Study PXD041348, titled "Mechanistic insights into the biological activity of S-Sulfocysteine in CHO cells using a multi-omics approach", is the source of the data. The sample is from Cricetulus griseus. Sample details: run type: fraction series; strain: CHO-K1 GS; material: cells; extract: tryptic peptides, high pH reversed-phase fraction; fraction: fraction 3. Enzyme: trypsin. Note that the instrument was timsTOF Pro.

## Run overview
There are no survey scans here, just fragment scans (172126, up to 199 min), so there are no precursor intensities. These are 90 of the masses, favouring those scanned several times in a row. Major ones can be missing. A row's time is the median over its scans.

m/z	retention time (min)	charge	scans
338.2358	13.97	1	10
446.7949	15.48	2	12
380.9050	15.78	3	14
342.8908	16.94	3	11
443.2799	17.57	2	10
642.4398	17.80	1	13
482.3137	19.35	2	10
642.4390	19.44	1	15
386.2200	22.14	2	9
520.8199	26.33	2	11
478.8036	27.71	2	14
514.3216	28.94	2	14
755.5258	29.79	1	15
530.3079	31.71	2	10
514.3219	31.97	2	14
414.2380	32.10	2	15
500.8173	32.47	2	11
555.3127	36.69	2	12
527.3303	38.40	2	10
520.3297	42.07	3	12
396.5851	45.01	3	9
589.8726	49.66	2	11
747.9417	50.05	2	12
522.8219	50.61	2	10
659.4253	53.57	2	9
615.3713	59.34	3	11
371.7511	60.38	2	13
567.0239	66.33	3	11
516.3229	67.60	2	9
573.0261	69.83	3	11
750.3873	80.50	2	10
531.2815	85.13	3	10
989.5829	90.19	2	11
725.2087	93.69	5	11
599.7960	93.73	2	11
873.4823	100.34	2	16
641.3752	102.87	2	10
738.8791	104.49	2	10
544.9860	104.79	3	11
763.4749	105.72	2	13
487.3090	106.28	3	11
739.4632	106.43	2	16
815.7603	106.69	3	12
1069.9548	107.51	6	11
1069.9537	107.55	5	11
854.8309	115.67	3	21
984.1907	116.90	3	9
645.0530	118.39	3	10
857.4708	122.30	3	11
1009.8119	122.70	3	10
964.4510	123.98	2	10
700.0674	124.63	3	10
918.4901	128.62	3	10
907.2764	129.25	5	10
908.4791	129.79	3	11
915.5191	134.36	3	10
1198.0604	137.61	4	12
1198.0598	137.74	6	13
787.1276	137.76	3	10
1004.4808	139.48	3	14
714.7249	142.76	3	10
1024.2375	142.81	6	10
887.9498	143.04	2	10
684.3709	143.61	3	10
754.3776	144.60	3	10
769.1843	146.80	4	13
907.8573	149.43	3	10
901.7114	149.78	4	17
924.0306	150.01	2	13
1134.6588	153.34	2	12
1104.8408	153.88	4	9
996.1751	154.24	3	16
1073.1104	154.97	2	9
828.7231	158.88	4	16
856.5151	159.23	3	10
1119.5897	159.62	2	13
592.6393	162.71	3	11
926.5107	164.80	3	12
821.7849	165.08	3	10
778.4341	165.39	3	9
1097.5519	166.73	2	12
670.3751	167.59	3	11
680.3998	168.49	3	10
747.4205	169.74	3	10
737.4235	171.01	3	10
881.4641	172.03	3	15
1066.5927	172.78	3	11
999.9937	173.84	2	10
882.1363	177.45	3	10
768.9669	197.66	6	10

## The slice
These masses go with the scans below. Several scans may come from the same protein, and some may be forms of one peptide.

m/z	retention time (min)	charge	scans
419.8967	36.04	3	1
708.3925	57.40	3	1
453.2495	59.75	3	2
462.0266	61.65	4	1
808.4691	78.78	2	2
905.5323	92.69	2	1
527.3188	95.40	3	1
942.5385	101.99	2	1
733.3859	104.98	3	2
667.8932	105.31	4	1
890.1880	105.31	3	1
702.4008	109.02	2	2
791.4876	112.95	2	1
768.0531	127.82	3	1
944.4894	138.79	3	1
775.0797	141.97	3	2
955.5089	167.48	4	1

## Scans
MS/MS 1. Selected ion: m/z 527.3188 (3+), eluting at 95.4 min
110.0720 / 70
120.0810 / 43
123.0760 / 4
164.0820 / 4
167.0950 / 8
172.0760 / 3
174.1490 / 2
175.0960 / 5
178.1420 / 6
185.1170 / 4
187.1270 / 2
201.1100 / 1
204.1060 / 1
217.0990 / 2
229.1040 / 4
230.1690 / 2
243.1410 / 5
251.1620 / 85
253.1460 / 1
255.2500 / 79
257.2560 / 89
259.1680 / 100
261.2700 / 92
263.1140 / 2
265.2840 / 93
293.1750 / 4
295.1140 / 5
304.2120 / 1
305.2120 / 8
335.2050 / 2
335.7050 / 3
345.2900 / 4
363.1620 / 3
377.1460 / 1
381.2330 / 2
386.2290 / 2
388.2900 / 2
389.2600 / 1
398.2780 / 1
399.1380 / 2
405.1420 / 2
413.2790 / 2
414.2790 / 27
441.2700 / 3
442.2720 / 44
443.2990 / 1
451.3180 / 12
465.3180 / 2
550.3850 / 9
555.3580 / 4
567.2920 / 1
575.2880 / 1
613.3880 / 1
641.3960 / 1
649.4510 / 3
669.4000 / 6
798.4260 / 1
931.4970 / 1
Assigned peaks:
y1+ +K[+304.2071]	451.32
y2+ +V	550.39
y3+ +V	649.45
b1+ +[+304.2071]-H	442.27
b2+ +I	555.36
b3+ +N	669.40
b3++	335.21
b5+ +FD	931.50
a1+	414.28
a3+	641.40
int NFD	377.15
imm. H	110.07
imm. F	120.08
intact tag	305.21
What it could be:
* [+304.2071]-HINFDVVK[+304.2071] (high, 99%)
Protein: Protein pelota homolog (Pelo, G3HDZ6)

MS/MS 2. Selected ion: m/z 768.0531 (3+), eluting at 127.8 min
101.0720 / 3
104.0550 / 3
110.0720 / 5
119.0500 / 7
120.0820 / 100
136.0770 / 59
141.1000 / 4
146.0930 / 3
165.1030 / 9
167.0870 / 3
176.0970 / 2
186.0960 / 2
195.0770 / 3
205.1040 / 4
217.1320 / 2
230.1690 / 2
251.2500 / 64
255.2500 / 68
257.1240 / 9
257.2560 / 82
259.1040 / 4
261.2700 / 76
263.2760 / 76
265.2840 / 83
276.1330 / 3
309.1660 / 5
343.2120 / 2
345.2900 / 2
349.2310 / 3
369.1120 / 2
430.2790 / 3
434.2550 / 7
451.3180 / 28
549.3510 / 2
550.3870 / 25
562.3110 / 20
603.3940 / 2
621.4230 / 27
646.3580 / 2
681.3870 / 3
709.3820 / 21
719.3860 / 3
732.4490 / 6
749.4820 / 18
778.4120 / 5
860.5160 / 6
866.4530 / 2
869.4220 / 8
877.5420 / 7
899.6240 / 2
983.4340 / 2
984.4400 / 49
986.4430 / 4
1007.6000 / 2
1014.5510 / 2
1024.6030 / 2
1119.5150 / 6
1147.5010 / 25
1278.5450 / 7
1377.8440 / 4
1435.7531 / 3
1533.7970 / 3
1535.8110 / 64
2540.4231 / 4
Assigned peaks:
y1+ +K[+304.2071]	451.32
y2+ +V	550.39
y3+ +A	621.42
y4+ +Q	749.48
y5+ +Q	877.54
y6+ +F	1024.60
b1+ +[+304.2071]-E	434.26
b2+ +Q	562.31
b3+ +F	709.38
b5+ +C[+57.0215]D	984.44
b6+ +Y	1147.50
b7+ +M	1278.55
y4-NH3+	732.45
y5-NH3+	860.52
a3+	681.39
imm. Q	101.07
imm. F	120.08
imm. Y	136.08
What it could be:
* [+304.2071]-EQFC[+57.0215]DYMFQQAVK[+304.2071] (high, 99%)
Protein: Protein pelota homolog (Pelo, G3HDZ6)

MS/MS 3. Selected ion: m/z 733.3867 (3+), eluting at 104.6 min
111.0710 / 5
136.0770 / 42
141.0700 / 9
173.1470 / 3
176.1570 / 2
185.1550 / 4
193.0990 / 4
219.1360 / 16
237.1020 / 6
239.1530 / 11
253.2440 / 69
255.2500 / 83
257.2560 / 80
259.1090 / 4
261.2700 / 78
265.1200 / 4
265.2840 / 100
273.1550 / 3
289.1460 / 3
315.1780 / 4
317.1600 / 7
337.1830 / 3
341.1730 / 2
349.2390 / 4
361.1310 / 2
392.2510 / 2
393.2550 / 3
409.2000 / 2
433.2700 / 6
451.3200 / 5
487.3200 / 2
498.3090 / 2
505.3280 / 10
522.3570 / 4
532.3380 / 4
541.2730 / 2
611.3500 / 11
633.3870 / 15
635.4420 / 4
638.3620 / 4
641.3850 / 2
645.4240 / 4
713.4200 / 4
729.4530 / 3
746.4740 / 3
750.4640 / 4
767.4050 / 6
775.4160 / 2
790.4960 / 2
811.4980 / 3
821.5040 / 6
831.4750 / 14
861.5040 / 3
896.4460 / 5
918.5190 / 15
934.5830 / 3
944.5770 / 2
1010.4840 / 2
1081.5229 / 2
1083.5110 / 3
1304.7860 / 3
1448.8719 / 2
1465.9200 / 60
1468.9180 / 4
Assigned peaks:
y1+ +K[+304.2071]	451.32
y2+ +C[+57.0215]	611.35
b1+ +[+304.2071]-S	392.25
b2+ +L	505.33
b3+ +Q	633.39
b4+ +L	746.47
b5+ +D	861.50
b6+ +G	918.52
b2-H2O+	487.32
b4-NH3+	729.45
imm. Y	136.08
What it could be:
* [+304.2071]-SLQLDGYGTGAGYC[+57.0215]K[+304.2071] (fairly high, 90%)
Protein: Acyl-CoA dehydrogenase family member 11 (Acad11, G3GZH2)
Probable co-eluting peptide: [+304.2071]-QVLADIAK[+304.2071], 2+, precursor 733.47. Ions: y2+ 522.36, b2+ 532.34, y3+ 635.44, b3+ 645.42, y4+ 750.46, y5+ 821.50, y6+ 934.58, b6+ 944.58

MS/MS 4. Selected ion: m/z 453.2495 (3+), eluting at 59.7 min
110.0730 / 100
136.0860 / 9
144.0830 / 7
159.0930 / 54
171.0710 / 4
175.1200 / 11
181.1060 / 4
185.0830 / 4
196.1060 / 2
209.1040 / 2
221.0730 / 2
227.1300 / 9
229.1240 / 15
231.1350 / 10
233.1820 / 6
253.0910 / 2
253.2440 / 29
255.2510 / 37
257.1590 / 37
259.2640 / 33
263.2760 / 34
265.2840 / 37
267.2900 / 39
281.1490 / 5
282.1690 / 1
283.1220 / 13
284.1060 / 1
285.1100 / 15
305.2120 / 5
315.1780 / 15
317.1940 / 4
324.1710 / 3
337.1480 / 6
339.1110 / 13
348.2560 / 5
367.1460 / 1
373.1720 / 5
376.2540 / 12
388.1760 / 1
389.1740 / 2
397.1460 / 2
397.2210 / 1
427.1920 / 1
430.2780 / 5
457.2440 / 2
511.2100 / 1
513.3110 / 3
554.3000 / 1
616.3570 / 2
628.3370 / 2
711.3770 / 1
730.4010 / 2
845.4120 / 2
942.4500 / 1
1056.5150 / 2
Assigned peaks:
y1+ +R	175.12
y3+ +AA	317.19
y4+ +L	430.28
y5+ +W	616.36
y6+ +N	730.40
b1+ +[+304.2071]-A	376.25
b2+ +H	513.31
b2++	257.16
b3+ +D	628.34
a1+	348.26
imm. H	110.07
imm. W	159.09
What it could be:
* [+304.2071]-AHDNWLAAR (high, 99%)
Protein: Melanoma inhibitory activity protein 2 (LOC100768570, A0A9J7JU02)

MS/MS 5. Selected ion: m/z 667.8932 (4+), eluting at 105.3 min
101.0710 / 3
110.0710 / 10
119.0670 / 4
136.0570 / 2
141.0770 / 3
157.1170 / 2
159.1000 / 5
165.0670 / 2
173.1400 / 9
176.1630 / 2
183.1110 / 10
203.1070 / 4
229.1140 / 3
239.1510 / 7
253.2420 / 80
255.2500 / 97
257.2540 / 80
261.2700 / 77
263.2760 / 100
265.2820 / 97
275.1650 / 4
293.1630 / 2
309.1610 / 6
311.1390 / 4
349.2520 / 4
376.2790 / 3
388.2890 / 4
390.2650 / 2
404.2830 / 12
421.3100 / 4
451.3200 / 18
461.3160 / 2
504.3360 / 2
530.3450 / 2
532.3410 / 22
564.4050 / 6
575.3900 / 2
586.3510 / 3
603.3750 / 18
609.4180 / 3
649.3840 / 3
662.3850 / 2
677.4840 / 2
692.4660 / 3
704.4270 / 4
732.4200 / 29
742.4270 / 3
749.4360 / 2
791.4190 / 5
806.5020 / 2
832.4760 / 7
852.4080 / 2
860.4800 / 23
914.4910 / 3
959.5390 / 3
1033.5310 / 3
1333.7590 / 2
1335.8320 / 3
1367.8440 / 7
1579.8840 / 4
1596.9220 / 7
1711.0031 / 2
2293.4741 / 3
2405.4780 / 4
Assigned peaks:
y1+ +K[+304.2071]	451.32
y2+ +I	564.41
y3+ +Q	692.47
y4+ +N	806.50
y6+ +K[+304.2071]E	1367.84
y8+ +ND	1596.92
b1+ +[+304.2071]-V	404.28
b2+ +Q	532.34
b3+ +A	603.38
b4+ +E	732.42
b5+ +Q	860.48
b6+ +V	959.54
y8-NH3+	1579.88
b3-NH3+	586.35
a3+	575.39
a4+	704.43
imm. Q	101.07
What it could be:
* [+304.2071]-VQAEQVLNDK[+304.2071]ENQIK[+304.2071] (high, 99%)
Protein: Melanoma inhibitory activity protein 2 (LOC100768570, A0A9J7JU02)

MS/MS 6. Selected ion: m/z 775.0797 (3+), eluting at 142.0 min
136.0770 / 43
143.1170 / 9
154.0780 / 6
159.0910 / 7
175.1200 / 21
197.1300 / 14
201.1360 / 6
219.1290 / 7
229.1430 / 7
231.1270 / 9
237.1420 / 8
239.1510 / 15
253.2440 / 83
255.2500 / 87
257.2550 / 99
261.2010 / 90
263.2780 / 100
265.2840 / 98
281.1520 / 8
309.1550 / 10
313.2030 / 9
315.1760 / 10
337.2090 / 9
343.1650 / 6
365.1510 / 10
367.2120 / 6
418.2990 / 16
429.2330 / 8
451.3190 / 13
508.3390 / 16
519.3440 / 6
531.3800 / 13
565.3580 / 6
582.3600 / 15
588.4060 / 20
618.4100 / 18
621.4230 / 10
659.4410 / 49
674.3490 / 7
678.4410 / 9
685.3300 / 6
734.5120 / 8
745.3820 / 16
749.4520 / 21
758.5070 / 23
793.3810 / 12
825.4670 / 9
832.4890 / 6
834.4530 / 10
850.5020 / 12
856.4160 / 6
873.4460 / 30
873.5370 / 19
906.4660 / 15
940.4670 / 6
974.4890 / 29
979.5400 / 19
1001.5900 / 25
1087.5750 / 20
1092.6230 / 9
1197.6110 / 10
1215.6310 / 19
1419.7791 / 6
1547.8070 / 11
Assigned peaks:
y1+ +K[+304.2071]	451.32
y2+ +M	582.36
y5+ +DNE	940.47
b1+ +[+304.2071]-L	418.30
b2+ +T	519.34
b3+ +V	618.41
b4+ +M	749.45
b5+ +T	850.50
b6+ +E	979.54
b7+ +L	1092.62
b5-H2O+	832.49
imm. Y	136.08
What it could be:
* [+304.2071]-LTVMTELYQDNEMK[+304.2071] (fairly high, 90%)
Protein: Melanoma inhibitory activity protein 2 (LOC100768570, A0A9J7JU02)

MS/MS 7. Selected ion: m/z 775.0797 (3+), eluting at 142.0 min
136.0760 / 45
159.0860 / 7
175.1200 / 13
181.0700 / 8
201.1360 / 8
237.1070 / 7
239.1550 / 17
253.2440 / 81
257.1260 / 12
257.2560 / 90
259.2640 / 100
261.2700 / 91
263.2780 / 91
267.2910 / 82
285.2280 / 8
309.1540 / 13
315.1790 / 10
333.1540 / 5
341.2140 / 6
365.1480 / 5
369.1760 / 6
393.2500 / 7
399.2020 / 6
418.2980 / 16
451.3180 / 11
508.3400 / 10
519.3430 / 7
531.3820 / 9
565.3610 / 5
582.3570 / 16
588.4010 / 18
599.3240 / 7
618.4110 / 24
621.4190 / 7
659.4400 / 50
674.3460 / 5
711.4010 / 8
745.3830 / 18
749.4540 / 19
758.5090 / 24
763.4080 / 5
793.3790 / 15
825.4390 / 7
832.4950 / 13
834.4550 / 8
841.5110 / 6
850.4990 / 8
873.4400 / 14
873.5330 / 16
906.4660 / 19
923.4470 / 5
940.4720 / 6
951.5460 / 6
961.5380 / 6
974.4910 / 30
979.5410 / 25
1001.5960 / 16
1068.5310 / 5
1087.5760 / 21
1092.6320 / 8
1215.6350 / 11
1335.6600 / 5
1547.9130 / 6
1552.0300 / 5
Same precursor as scan 6 and at about the same time. Shared peaks include that scan's b3+, b4+, b5+, b6+, b7+, y1+, y2+ and y5+.
Assigned peaks:
y1+ +K[+304.2071]	451.32
y2+ +M	582.36
y3+ +E	711.40
y4+ +N	825.44
y5+ +D	940.47
y6+ +Q	1068.53
b1+ +[+304.2071]-L	418.30
b2+ +T	519.34
b3+ +V	618.41
b4+ +M	749.45
b5+ +T	850.50
b6+ +E	979.54
b7+ +L	1092.63
y5-NH3+	923.45
b5-H2O+	832.50
b6-H2O+	961.54
a6+	951.55
imm. Y	136.08
What it could be:
* [+304.2071]-LTVMTELYQDNEMK[+304.2071] (high, 99%)
Protein: Melanoma inhibitory activity protein 2 (LOC100768570, A0A9J7JU02)

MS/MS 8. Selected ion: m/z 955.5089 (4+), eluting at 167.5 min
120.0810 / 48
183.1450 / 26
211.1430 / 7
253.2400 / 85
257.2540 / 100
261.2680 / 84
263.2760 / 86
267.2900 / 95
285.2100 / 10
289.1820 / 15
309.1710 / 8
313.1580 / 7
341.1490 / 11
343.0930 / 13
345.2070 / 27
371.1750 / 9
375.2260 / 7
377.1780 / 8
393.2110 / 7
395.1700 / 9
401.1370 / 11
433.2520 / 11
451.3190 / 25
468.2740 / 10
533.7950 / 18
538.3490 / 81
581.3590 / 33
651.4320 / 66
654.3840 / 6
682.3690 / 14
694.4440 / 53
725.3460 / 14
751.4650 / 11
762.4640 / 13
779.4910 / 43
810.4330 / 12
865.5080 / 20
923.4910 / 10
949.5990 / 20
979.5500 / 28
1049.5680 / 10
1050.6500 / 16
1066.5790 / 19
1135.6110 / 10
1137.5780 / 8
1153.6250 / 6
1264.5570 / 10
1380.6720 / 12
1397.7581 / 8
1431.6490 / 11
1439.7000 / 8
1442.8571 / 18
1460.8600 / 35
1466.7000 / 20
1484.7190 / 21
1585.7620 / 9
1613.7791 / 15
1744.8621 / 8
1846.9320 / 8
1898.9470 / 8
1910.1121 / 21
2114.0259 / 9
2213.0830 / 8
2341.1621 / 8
Assigned peaks:
y1+ +K[+304.2071]	451.32
y2+ +S	538.35
y3+ +L	651.43
y4+ +Q	779.49
y6+ +GL	949.60
y7+ +T	1050.65
y11+	1460.86
b1+ +[+304.2071]-Y	468.27
b2+ +L	581.36
b3+ +L	694.44
b4+ +G	751.47
b5+ +N	865.51
b6+ +N	979.55
b7+ +S	1066.58
b8+ +S	1153.63
b11+ +EDS	1484.72
b13+ +FL	1744.86
y4-NH3+	762.46
y11-H2O+	1442.86
b7-NH3+	1049.57
b8-H2O+	1135.61
b10-NH3+	1380.67
b11-H2O+	1466.70
b12-H2O+	1613.78
b15-H2O+	1898.95
b17-H2O+	2114.03
b18-H2O+	2213.08
b19-H2O+	2341.16
int PL	211.14
imm. F	120.08
What it could be:
* [+304.2071]-YLLGNNSSEDSFLTANTVQPLAETGLQLSK[+304.2071] (high, 99%)
Protein: Acyl-CoA dehydrogenase family member 11 (Acad11, G3GZH2)

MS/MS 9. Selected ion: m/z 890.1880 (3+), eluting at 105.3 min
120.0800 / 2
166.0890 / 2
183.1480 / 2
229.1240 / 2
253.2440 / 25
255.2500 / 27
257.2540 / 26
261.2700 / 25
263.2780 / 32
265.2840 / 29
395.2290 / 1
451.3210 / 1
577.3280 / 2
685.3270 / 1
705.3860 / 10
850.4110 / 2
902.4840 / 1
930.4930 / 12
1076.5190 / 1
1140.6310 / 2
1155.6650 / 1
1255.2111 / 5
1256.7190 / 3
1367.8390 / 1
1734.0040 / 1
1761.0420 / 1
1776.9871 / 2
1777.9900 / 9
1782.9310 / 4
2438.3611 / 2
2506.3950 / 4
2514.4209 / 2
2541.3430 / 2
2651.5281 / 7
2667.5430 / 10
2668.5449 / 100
Assigned peaks:
y1+ +K[+304.2071]	451.32
y6+	1367.84
b10+	1734.00
prec+	2668.54
What it could be:
* [+304.2071]-VQAEQVLNDK[+304.2071]ENQIK[+304.2071] (low, 60%)
Protein: Melanoma inhibitory activity protein 2 (LOC100768570, A0A9J7JU02), if the peptide is right

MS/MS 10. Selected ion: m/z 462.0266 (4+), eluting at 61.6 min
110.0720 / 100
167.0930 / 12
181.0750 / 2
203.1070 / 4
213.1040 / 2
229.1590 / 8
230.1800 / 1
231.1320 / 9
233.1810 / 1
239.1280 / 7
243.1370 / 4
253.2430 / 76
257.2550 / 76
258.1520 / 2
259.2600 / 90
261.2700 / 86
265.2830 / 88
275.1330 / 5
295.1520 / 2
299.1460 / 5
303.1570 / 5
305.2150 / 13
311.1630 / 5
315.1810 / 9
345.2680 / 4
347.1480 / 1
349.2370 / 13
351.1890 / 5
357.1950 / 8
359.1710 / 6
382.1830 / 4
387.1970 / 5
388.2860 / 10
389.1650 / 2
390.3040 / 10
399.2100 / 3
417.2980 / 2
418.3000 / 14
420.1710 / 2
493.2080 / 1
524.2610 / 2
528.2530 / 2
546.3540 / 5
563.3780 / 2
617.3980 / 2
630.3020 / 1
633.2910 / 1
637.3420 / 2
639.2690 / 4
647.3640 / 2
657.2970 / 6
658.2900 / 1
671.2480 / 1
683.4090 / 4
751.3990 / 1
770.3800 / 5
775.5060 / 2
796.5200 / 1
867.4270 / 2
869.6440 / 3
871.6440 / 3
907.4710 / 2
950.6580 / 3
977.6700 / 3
Assigned peaks:
y3+ +SHR	399.21
y4+ +E	528.25
y5+ +E	657.30
y6+ +L	770.38
y7+ +P	867.43
b1+ +[+304.2071]-L	418.30
b2+ +Q	546.35
y2-NH3+	295.15
y3-NH3+	382.18
a1+	390.30
a3+	950.66
imm. H	110.07
intact tag	305.22
What it could be:
* [+304.2071]-LQK[+304.2071]PLEESHR (high, 99%)
Protein: RUN and FYVE domain containing 3 (A0A8C2MTI0)

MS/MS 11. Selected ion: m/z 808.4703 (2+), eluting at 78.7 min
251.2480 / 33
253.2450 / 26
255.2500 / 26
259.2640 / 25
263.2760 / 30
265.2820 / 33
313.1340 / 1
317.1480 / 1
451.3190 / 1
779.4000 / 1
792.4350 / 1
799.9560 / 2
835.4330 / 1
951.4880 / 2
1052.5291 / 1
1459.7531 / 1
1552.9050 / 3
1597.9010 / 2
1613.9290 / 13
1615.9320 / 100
Assigned peaks:
y1+ +K[+304.2071]	451.32
b4+	779.40
b6+ +TA	951.49
b7+ +T	1052.53
prec-NH3++	799.96
prec+	1615.93
What it could be:
* [+304.2071]-TNQMTATIK[+304.2071] (fairly high, 90%)
Protein: RUN and FYVE domain containing 3 (A0A8C2MTI0)

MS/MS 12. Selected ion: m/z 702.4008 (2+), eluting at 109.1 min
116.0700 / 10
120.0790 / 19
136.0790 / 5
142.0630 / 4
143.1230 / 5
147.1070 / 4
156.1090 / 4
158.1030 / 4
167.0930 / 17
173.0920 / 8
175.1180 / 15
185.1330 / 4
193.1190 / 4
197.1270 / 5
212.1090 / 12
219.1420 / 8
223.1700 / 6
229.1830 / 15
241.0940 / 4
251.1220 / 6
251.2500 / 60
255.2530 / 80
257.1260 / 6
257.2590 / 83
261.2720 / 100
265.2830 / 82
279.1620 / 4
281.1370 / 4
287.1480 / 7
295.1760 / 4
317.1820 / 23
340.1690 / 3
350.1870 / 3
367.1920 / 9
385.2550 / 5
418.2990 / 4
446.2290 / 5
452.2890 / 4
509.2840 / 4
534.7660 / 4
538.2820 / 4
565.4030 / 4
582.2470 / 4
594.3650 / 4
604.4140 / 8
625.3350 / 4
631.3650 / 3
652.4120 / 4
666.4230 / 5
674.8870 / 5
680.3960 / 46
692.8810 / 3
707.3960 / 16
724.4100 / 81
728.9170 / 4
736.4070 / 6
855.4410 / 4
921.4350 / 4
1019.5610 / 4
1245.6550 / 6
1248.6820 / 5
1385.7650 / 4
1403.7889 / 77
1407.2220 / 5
Assigned peaks: none made
What it could be: unassigned

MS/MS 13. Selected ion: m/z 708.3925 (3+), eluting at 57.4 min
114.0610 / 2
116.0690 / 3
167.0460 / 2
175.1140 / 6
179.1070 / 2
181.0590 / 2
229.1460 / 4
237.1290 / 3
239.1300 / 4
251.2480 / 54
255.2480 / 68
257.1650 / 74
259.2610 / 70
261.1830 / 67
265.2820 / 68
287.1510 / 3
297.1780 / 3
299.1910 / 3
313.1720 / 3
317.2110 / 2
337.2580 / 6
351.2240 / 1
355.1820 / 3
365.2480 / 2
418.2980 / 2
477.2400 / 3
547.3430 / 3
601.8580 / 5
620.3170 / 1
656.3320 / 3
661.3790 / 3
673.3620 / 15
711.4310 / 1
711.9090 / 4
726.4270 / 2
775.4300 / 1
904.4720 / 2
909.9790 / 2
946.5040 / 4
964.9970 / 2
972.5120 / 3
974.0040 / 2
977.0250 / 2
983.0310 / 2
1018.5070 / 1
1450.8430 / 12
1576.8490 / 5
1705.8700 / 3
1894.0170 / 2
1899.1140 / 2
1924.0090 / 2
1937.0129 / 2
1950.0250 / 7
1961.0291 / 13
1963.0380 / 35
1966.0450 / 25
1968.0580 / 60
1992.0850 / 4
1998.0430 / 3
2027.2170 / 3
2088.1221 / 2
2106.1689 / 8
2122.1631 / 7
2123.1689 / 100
Assigned peaks:
y4+	477.24
y6+ +PV	673.36
y11+	1576.85
y12+ +E	1705.87
b1+ +[+304.2071]-L	418.30
b2+ +E	547.34
b3+ +N	661.38
b4+ +N	775.43
b5+ +E	904.47
b6+ +N	1018.51
b7+ +K[+304.2071]	1450.84
y6-NH3+	656.33
prec+	2123.17
What it could be:
* [+304.2071]-LENNENK[+304.2071]PVTNSR (fairly high, 90%)
Protein: YTH domain-containing family protein (Ythdf2, A0A8C2MDM8)

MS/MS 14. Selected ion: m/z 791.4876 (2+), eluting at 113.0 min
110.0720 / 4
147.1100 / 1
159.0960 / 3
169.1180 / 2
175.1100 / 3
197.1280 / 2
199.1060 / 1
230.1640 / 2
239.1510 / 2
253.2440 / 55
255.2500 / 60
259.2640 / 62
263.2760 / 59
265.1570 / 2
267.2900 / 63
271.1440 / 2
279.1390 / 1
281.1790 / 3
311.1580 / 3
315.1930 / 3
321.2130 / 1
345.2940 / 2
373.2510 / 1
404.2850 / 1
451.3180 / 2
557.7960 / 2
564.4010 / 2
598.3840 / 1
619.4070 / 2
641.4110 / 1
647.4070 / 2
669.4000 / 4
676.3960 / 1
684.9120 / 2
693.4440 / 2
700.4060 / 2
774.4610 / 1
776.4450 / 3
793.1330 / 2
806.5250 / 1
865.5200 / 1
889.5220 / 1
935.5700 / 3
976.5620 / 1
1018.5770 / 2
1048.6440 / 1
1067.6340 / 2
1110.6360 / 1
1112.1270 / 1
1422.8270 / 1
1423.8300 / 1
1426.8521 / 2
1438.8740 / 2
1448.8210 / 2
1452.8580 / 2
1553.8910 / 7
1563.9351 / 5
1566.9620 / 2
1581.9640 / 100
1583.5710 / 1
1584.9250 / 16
Assigned peaks:
y1+ +K[+304.2071]	451.32
y2+ +L	564.40
y3+ +E	693.44
y4+ +L	806.53
y5+ +E	935.57
y6+ +L	1048.64
b3+ +[+304.2071]-TQL	647.41
b4+ +E	776.45
b5+ +L	889.52
b6+ +E	1018.58
a3+	619.41
prec+	1581.96
What it could be:
* [+304.2071]-TQLELELK[+304.2071] (fairly high, 90%)
Protein: RUN and FYVE domain containing 3 (A0A8C2MTI0)

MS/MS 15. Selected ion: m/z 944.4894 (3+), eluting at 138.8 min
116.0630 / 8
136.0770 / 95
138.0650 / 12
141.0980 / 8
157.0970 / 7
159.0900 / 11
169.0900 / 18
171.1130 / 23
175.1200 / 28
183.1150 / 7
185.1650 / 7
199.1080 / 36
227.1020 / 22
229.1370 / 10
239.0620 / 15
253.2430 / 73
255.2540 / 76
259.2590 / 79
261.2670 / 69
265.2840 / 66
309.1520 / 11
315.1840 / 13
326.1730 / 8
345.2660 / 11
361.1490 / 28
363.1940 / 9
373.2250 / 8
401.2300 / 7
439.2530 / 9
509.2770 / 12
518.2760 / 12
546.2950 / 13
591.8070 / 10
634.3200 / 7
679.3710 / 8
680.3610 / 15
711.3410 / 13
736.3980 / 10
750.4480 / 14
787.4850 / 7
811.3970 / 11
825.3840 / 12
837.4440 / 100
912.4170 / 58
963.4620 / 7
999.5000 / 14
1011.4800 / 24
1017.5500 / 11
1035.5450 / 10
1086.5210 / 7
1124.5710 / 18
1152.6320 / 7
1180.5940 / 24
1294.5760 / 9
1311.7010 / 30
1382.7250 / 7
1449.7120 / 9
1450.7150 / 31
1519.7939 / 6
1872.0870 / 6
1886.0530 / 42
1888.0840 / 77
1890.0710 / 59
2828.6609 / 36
Assigned peaks:
y1+ +R	175.12
y7+	711.34
y8+ +N	825.38
y9+ +S	912.42
y10+ +V	1011.48
y11+ +L	1124.57
y14+ +PEV	1449.71
b3+ +[+304.2071]-TLC[+57.0215]	679.37
b4+ +G	736.40
b5+ +T	837.44
b7+ +PT	1035.55
b9+ +YL	1311.70
b10+ +A	1382.73
b7-H2O+	1017.55
b8-H2O+	1180.59
int PEV	326.17
int PEVL	439.25
int PTYLA	546.30
imm. Y	136.08
What it could be:
* [+304.2071]-TLC[+57.0215]GTPTYLAPEVLVSNGTAGYSR (high, 99%)
Protein: Serine/threonine-protein kinase Chk2 (Chek2, G3HCC1)
Probable co-eluting peptide: [+304.2071]-VM[+15.9949]EMFQPSAVVLQC[+57.0215]GSDSLSGDR, 3+, precursor 945.12. Ions: b3+ 680.36, b4+ 811.40, b6+ 1086.52, y12+ 1294.58

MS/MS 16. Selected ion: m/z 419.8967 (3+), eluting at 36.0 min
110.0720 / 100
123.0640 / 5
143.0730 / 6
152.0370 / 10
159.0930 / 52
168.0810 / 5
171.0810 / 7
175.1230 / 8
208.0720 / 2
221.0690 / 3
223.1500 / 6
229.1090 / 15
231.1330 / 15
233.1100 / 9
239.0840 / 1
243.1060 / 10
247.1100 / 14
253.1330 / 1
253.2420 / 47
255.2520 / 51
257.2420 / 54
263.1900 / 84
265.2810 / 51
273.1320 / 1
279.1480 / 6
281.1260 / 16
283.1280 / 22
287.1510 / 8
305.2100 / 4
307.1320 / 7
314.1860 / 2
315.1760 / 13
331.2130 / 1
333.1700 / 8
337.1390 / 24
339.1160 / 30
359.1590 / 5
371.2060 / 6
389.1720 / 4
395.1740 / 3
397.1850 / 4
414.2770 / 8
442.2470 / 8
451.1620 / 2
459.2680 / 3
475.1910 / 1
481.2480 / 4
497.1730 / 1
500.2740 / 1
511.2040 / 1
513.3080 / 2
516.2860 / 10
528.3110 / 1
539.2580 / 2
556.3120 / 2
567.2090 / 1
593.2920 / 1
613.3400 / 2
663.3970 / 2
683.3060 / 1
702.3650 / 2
Assigned peaks:
y3+ +GVR	331.21
y4+ +Q	459.27
y5+ +G	516.29
y6+ +W	702.37
b2+ +[+304.2071]-HN	556.31
y3-NH3+	314.19
y4-NH3+	442.25
a1+	414.28
a2+	528.31
int GQG	243.11
imm. H	110.07
imm. W	159.09
What it could be:
* [+304.2071]-HNWGQGVR (fairly high, 95%)
Protein: Derlin (LOC103161457, A0A8C2QG81)

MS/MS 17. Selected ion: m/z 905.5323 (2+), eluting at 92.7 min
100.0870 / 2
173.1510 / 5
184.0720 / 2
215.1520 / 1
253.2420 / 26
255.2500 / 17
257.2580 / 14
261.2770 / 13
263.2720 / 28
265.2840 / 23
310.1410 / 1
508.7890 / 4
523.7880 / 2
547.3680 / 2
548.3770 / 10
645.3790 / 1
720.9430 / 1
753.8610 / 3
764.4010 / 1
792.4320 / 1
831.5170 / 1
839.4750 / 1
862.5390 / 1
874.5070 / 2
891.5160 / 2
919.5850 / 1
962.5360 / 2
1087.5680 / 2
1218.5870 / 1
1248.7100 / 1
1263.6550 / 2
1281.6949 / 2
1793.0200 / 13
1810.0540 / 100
Assigned peaks:
y2+ +PK[+304.2071]	548.38
y9+	1248.71
b5+	792.43
b6+ +V	891.52
b7+ +A	962.54
b4-H2O+	645.38
prec+	1810.05
What it could be:
* [+304.2071]-LGSTEVANSVPK[+304.2071] (fairly high, 90%)
Protein: YTH domain-containing family protein (Ythdf2, A0A8C2MDM8)

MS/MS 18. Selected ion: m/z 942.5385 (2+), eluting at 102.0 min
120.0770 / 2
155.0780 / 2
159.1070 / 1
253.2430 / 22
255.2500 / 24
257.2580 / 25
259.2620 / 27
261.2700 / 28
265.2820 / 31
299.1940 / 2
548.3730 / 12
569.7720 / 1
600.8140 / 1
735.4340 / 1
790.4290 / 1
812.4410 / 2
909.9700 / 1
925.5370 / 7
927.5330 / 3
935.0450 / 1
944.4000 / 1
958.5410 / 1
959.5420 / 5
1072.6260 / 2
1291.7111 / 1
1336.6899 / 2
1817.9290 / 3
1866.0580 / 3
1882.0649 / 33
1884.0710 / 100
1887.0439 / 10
Assigned peaks:
y2+ +PK[+304.2071]	548.37
y6+	959.54
y7+ +L	1072.63
b5+	812.44
b6+ +L	925.54
b10+	1336.69
prec+	1884.07
What it could be:
* [+304.2071]-TFSTALPQADPK[+304.2071] (fairly high, 90%)
Protein: Acyl-CoA dehydrogenase family member 11 (Acad11, G3GZH2)

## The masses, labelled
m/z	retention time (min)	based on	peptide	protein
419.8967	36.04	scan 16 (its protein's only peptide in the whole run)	[+304.2071]-HNWGQGVR	Derlin (A0A8C2QG81) (rests on one peptide)
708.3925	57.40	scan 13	[+304.2071]-LENNENK[+304.2071]PVTNSR	Ythdf2
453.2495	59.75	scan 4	[+304.2071]-AHDNWLAAR	Melanoma inhibitory activity protein 2 (A0A9J7JU02)
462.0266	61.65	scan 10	[+304.2071]-LQK[+304.2071]PLEESHR	RUN and FYVE domain containing 3 (A0A8C2MTI0)
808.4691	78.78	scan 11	[+304.2071]-TNQMTATIK[+304.2071]	RUN and FYVE domain containing 3 (A0A8C2MTI0)
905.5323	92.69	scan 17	[+304.2071]-LGSTEVANSVPK[+304.2071]	Ythdf2
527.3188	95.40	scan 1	[+304.2071]-HINFDVVK[+304.2071]	Pelo
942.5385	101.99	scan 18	[+304.2071]-TFSTALPQADPK[+304.2071]	Acad11
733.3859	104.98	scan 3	[+304.2071]-SLQLDGYGTGAGYC[+57.0215]K[+304.2071]	Acad11
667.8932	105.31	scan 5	[+304.2071]-VQAEQVLNDK[+304.2071]ENQIK[+304.2071]	Melanoma inhibitory activity protein 2 (A0A9J7JU02)
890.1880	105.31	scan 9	[+304.2071]-VQAEQVLNDK[+304.2071]ENQIK[+304.2071] (uncertain)	Melanoma inhibitory activity protein 2 (A0A9J7JU02), if the peptide is right
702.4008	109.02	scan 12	unknown	-
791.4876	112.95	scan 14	[+304.2071]-TQLELELK[+304.2071]	RUN and FYVE domain containing 3 (A0A8C2MTI0)
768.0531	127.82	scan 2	[+304.2071]-EQFC[+57.0215]DYMFQQAVK[+304.2071]	Pelo
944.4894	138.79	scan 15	[+304.2071]-TLC[+57.0215]GTPTYLAPEVLVSNGTAGYSR	Chek2
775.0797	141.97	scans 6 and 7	[+304.2071]-LTVMTELYQDNEMK[+304.2071]	Melanoma inhibitory activity protein 2 (A0A9J7JU02)
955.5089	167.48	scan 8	[+304.2071]-YLLGNNSSEDSFLTANTVQPLAETGLQLSK[+304.2071]	Acad11

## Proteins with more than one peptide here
- Scans 1 and 2: 2 peptides of Protein pelota homolog (Pelo, G3HDZ6). These scans cover residues 196-203 and 215-227 of its 385 residues.
- Scans 3, 8 and 18: 3 peptides of Acyl-CoA dehydrogenase family member 11 (Acad11, G3GZH2). These scans cover residues 161-175, 326-355 and 357-368 of its 779 residues.
- Scans 4, 5, 6 and 7: 3 peptides of Melanoma inhibitory activity protein 2 (LOC100768570, A0A9J7JU02). These scans cover residues 859-873, 990-1003 and 1068-1076 of its 1371 residues. Scan 9 may belong here too.
- Scans 10, 11 and 14: 3 peptides of RUN and FYVE domain containing 3 (A0A8C2MTI0). These scans cover residues 478-486, 532-539 and 576-585 of its 661 residues.
- Scans 13 and 17: 2 peptides of YTH domain-containing family protein (Ythdf2, A0A8C2MDM8). These scans cover residues 194-205 and 515-527 of its 582 residues.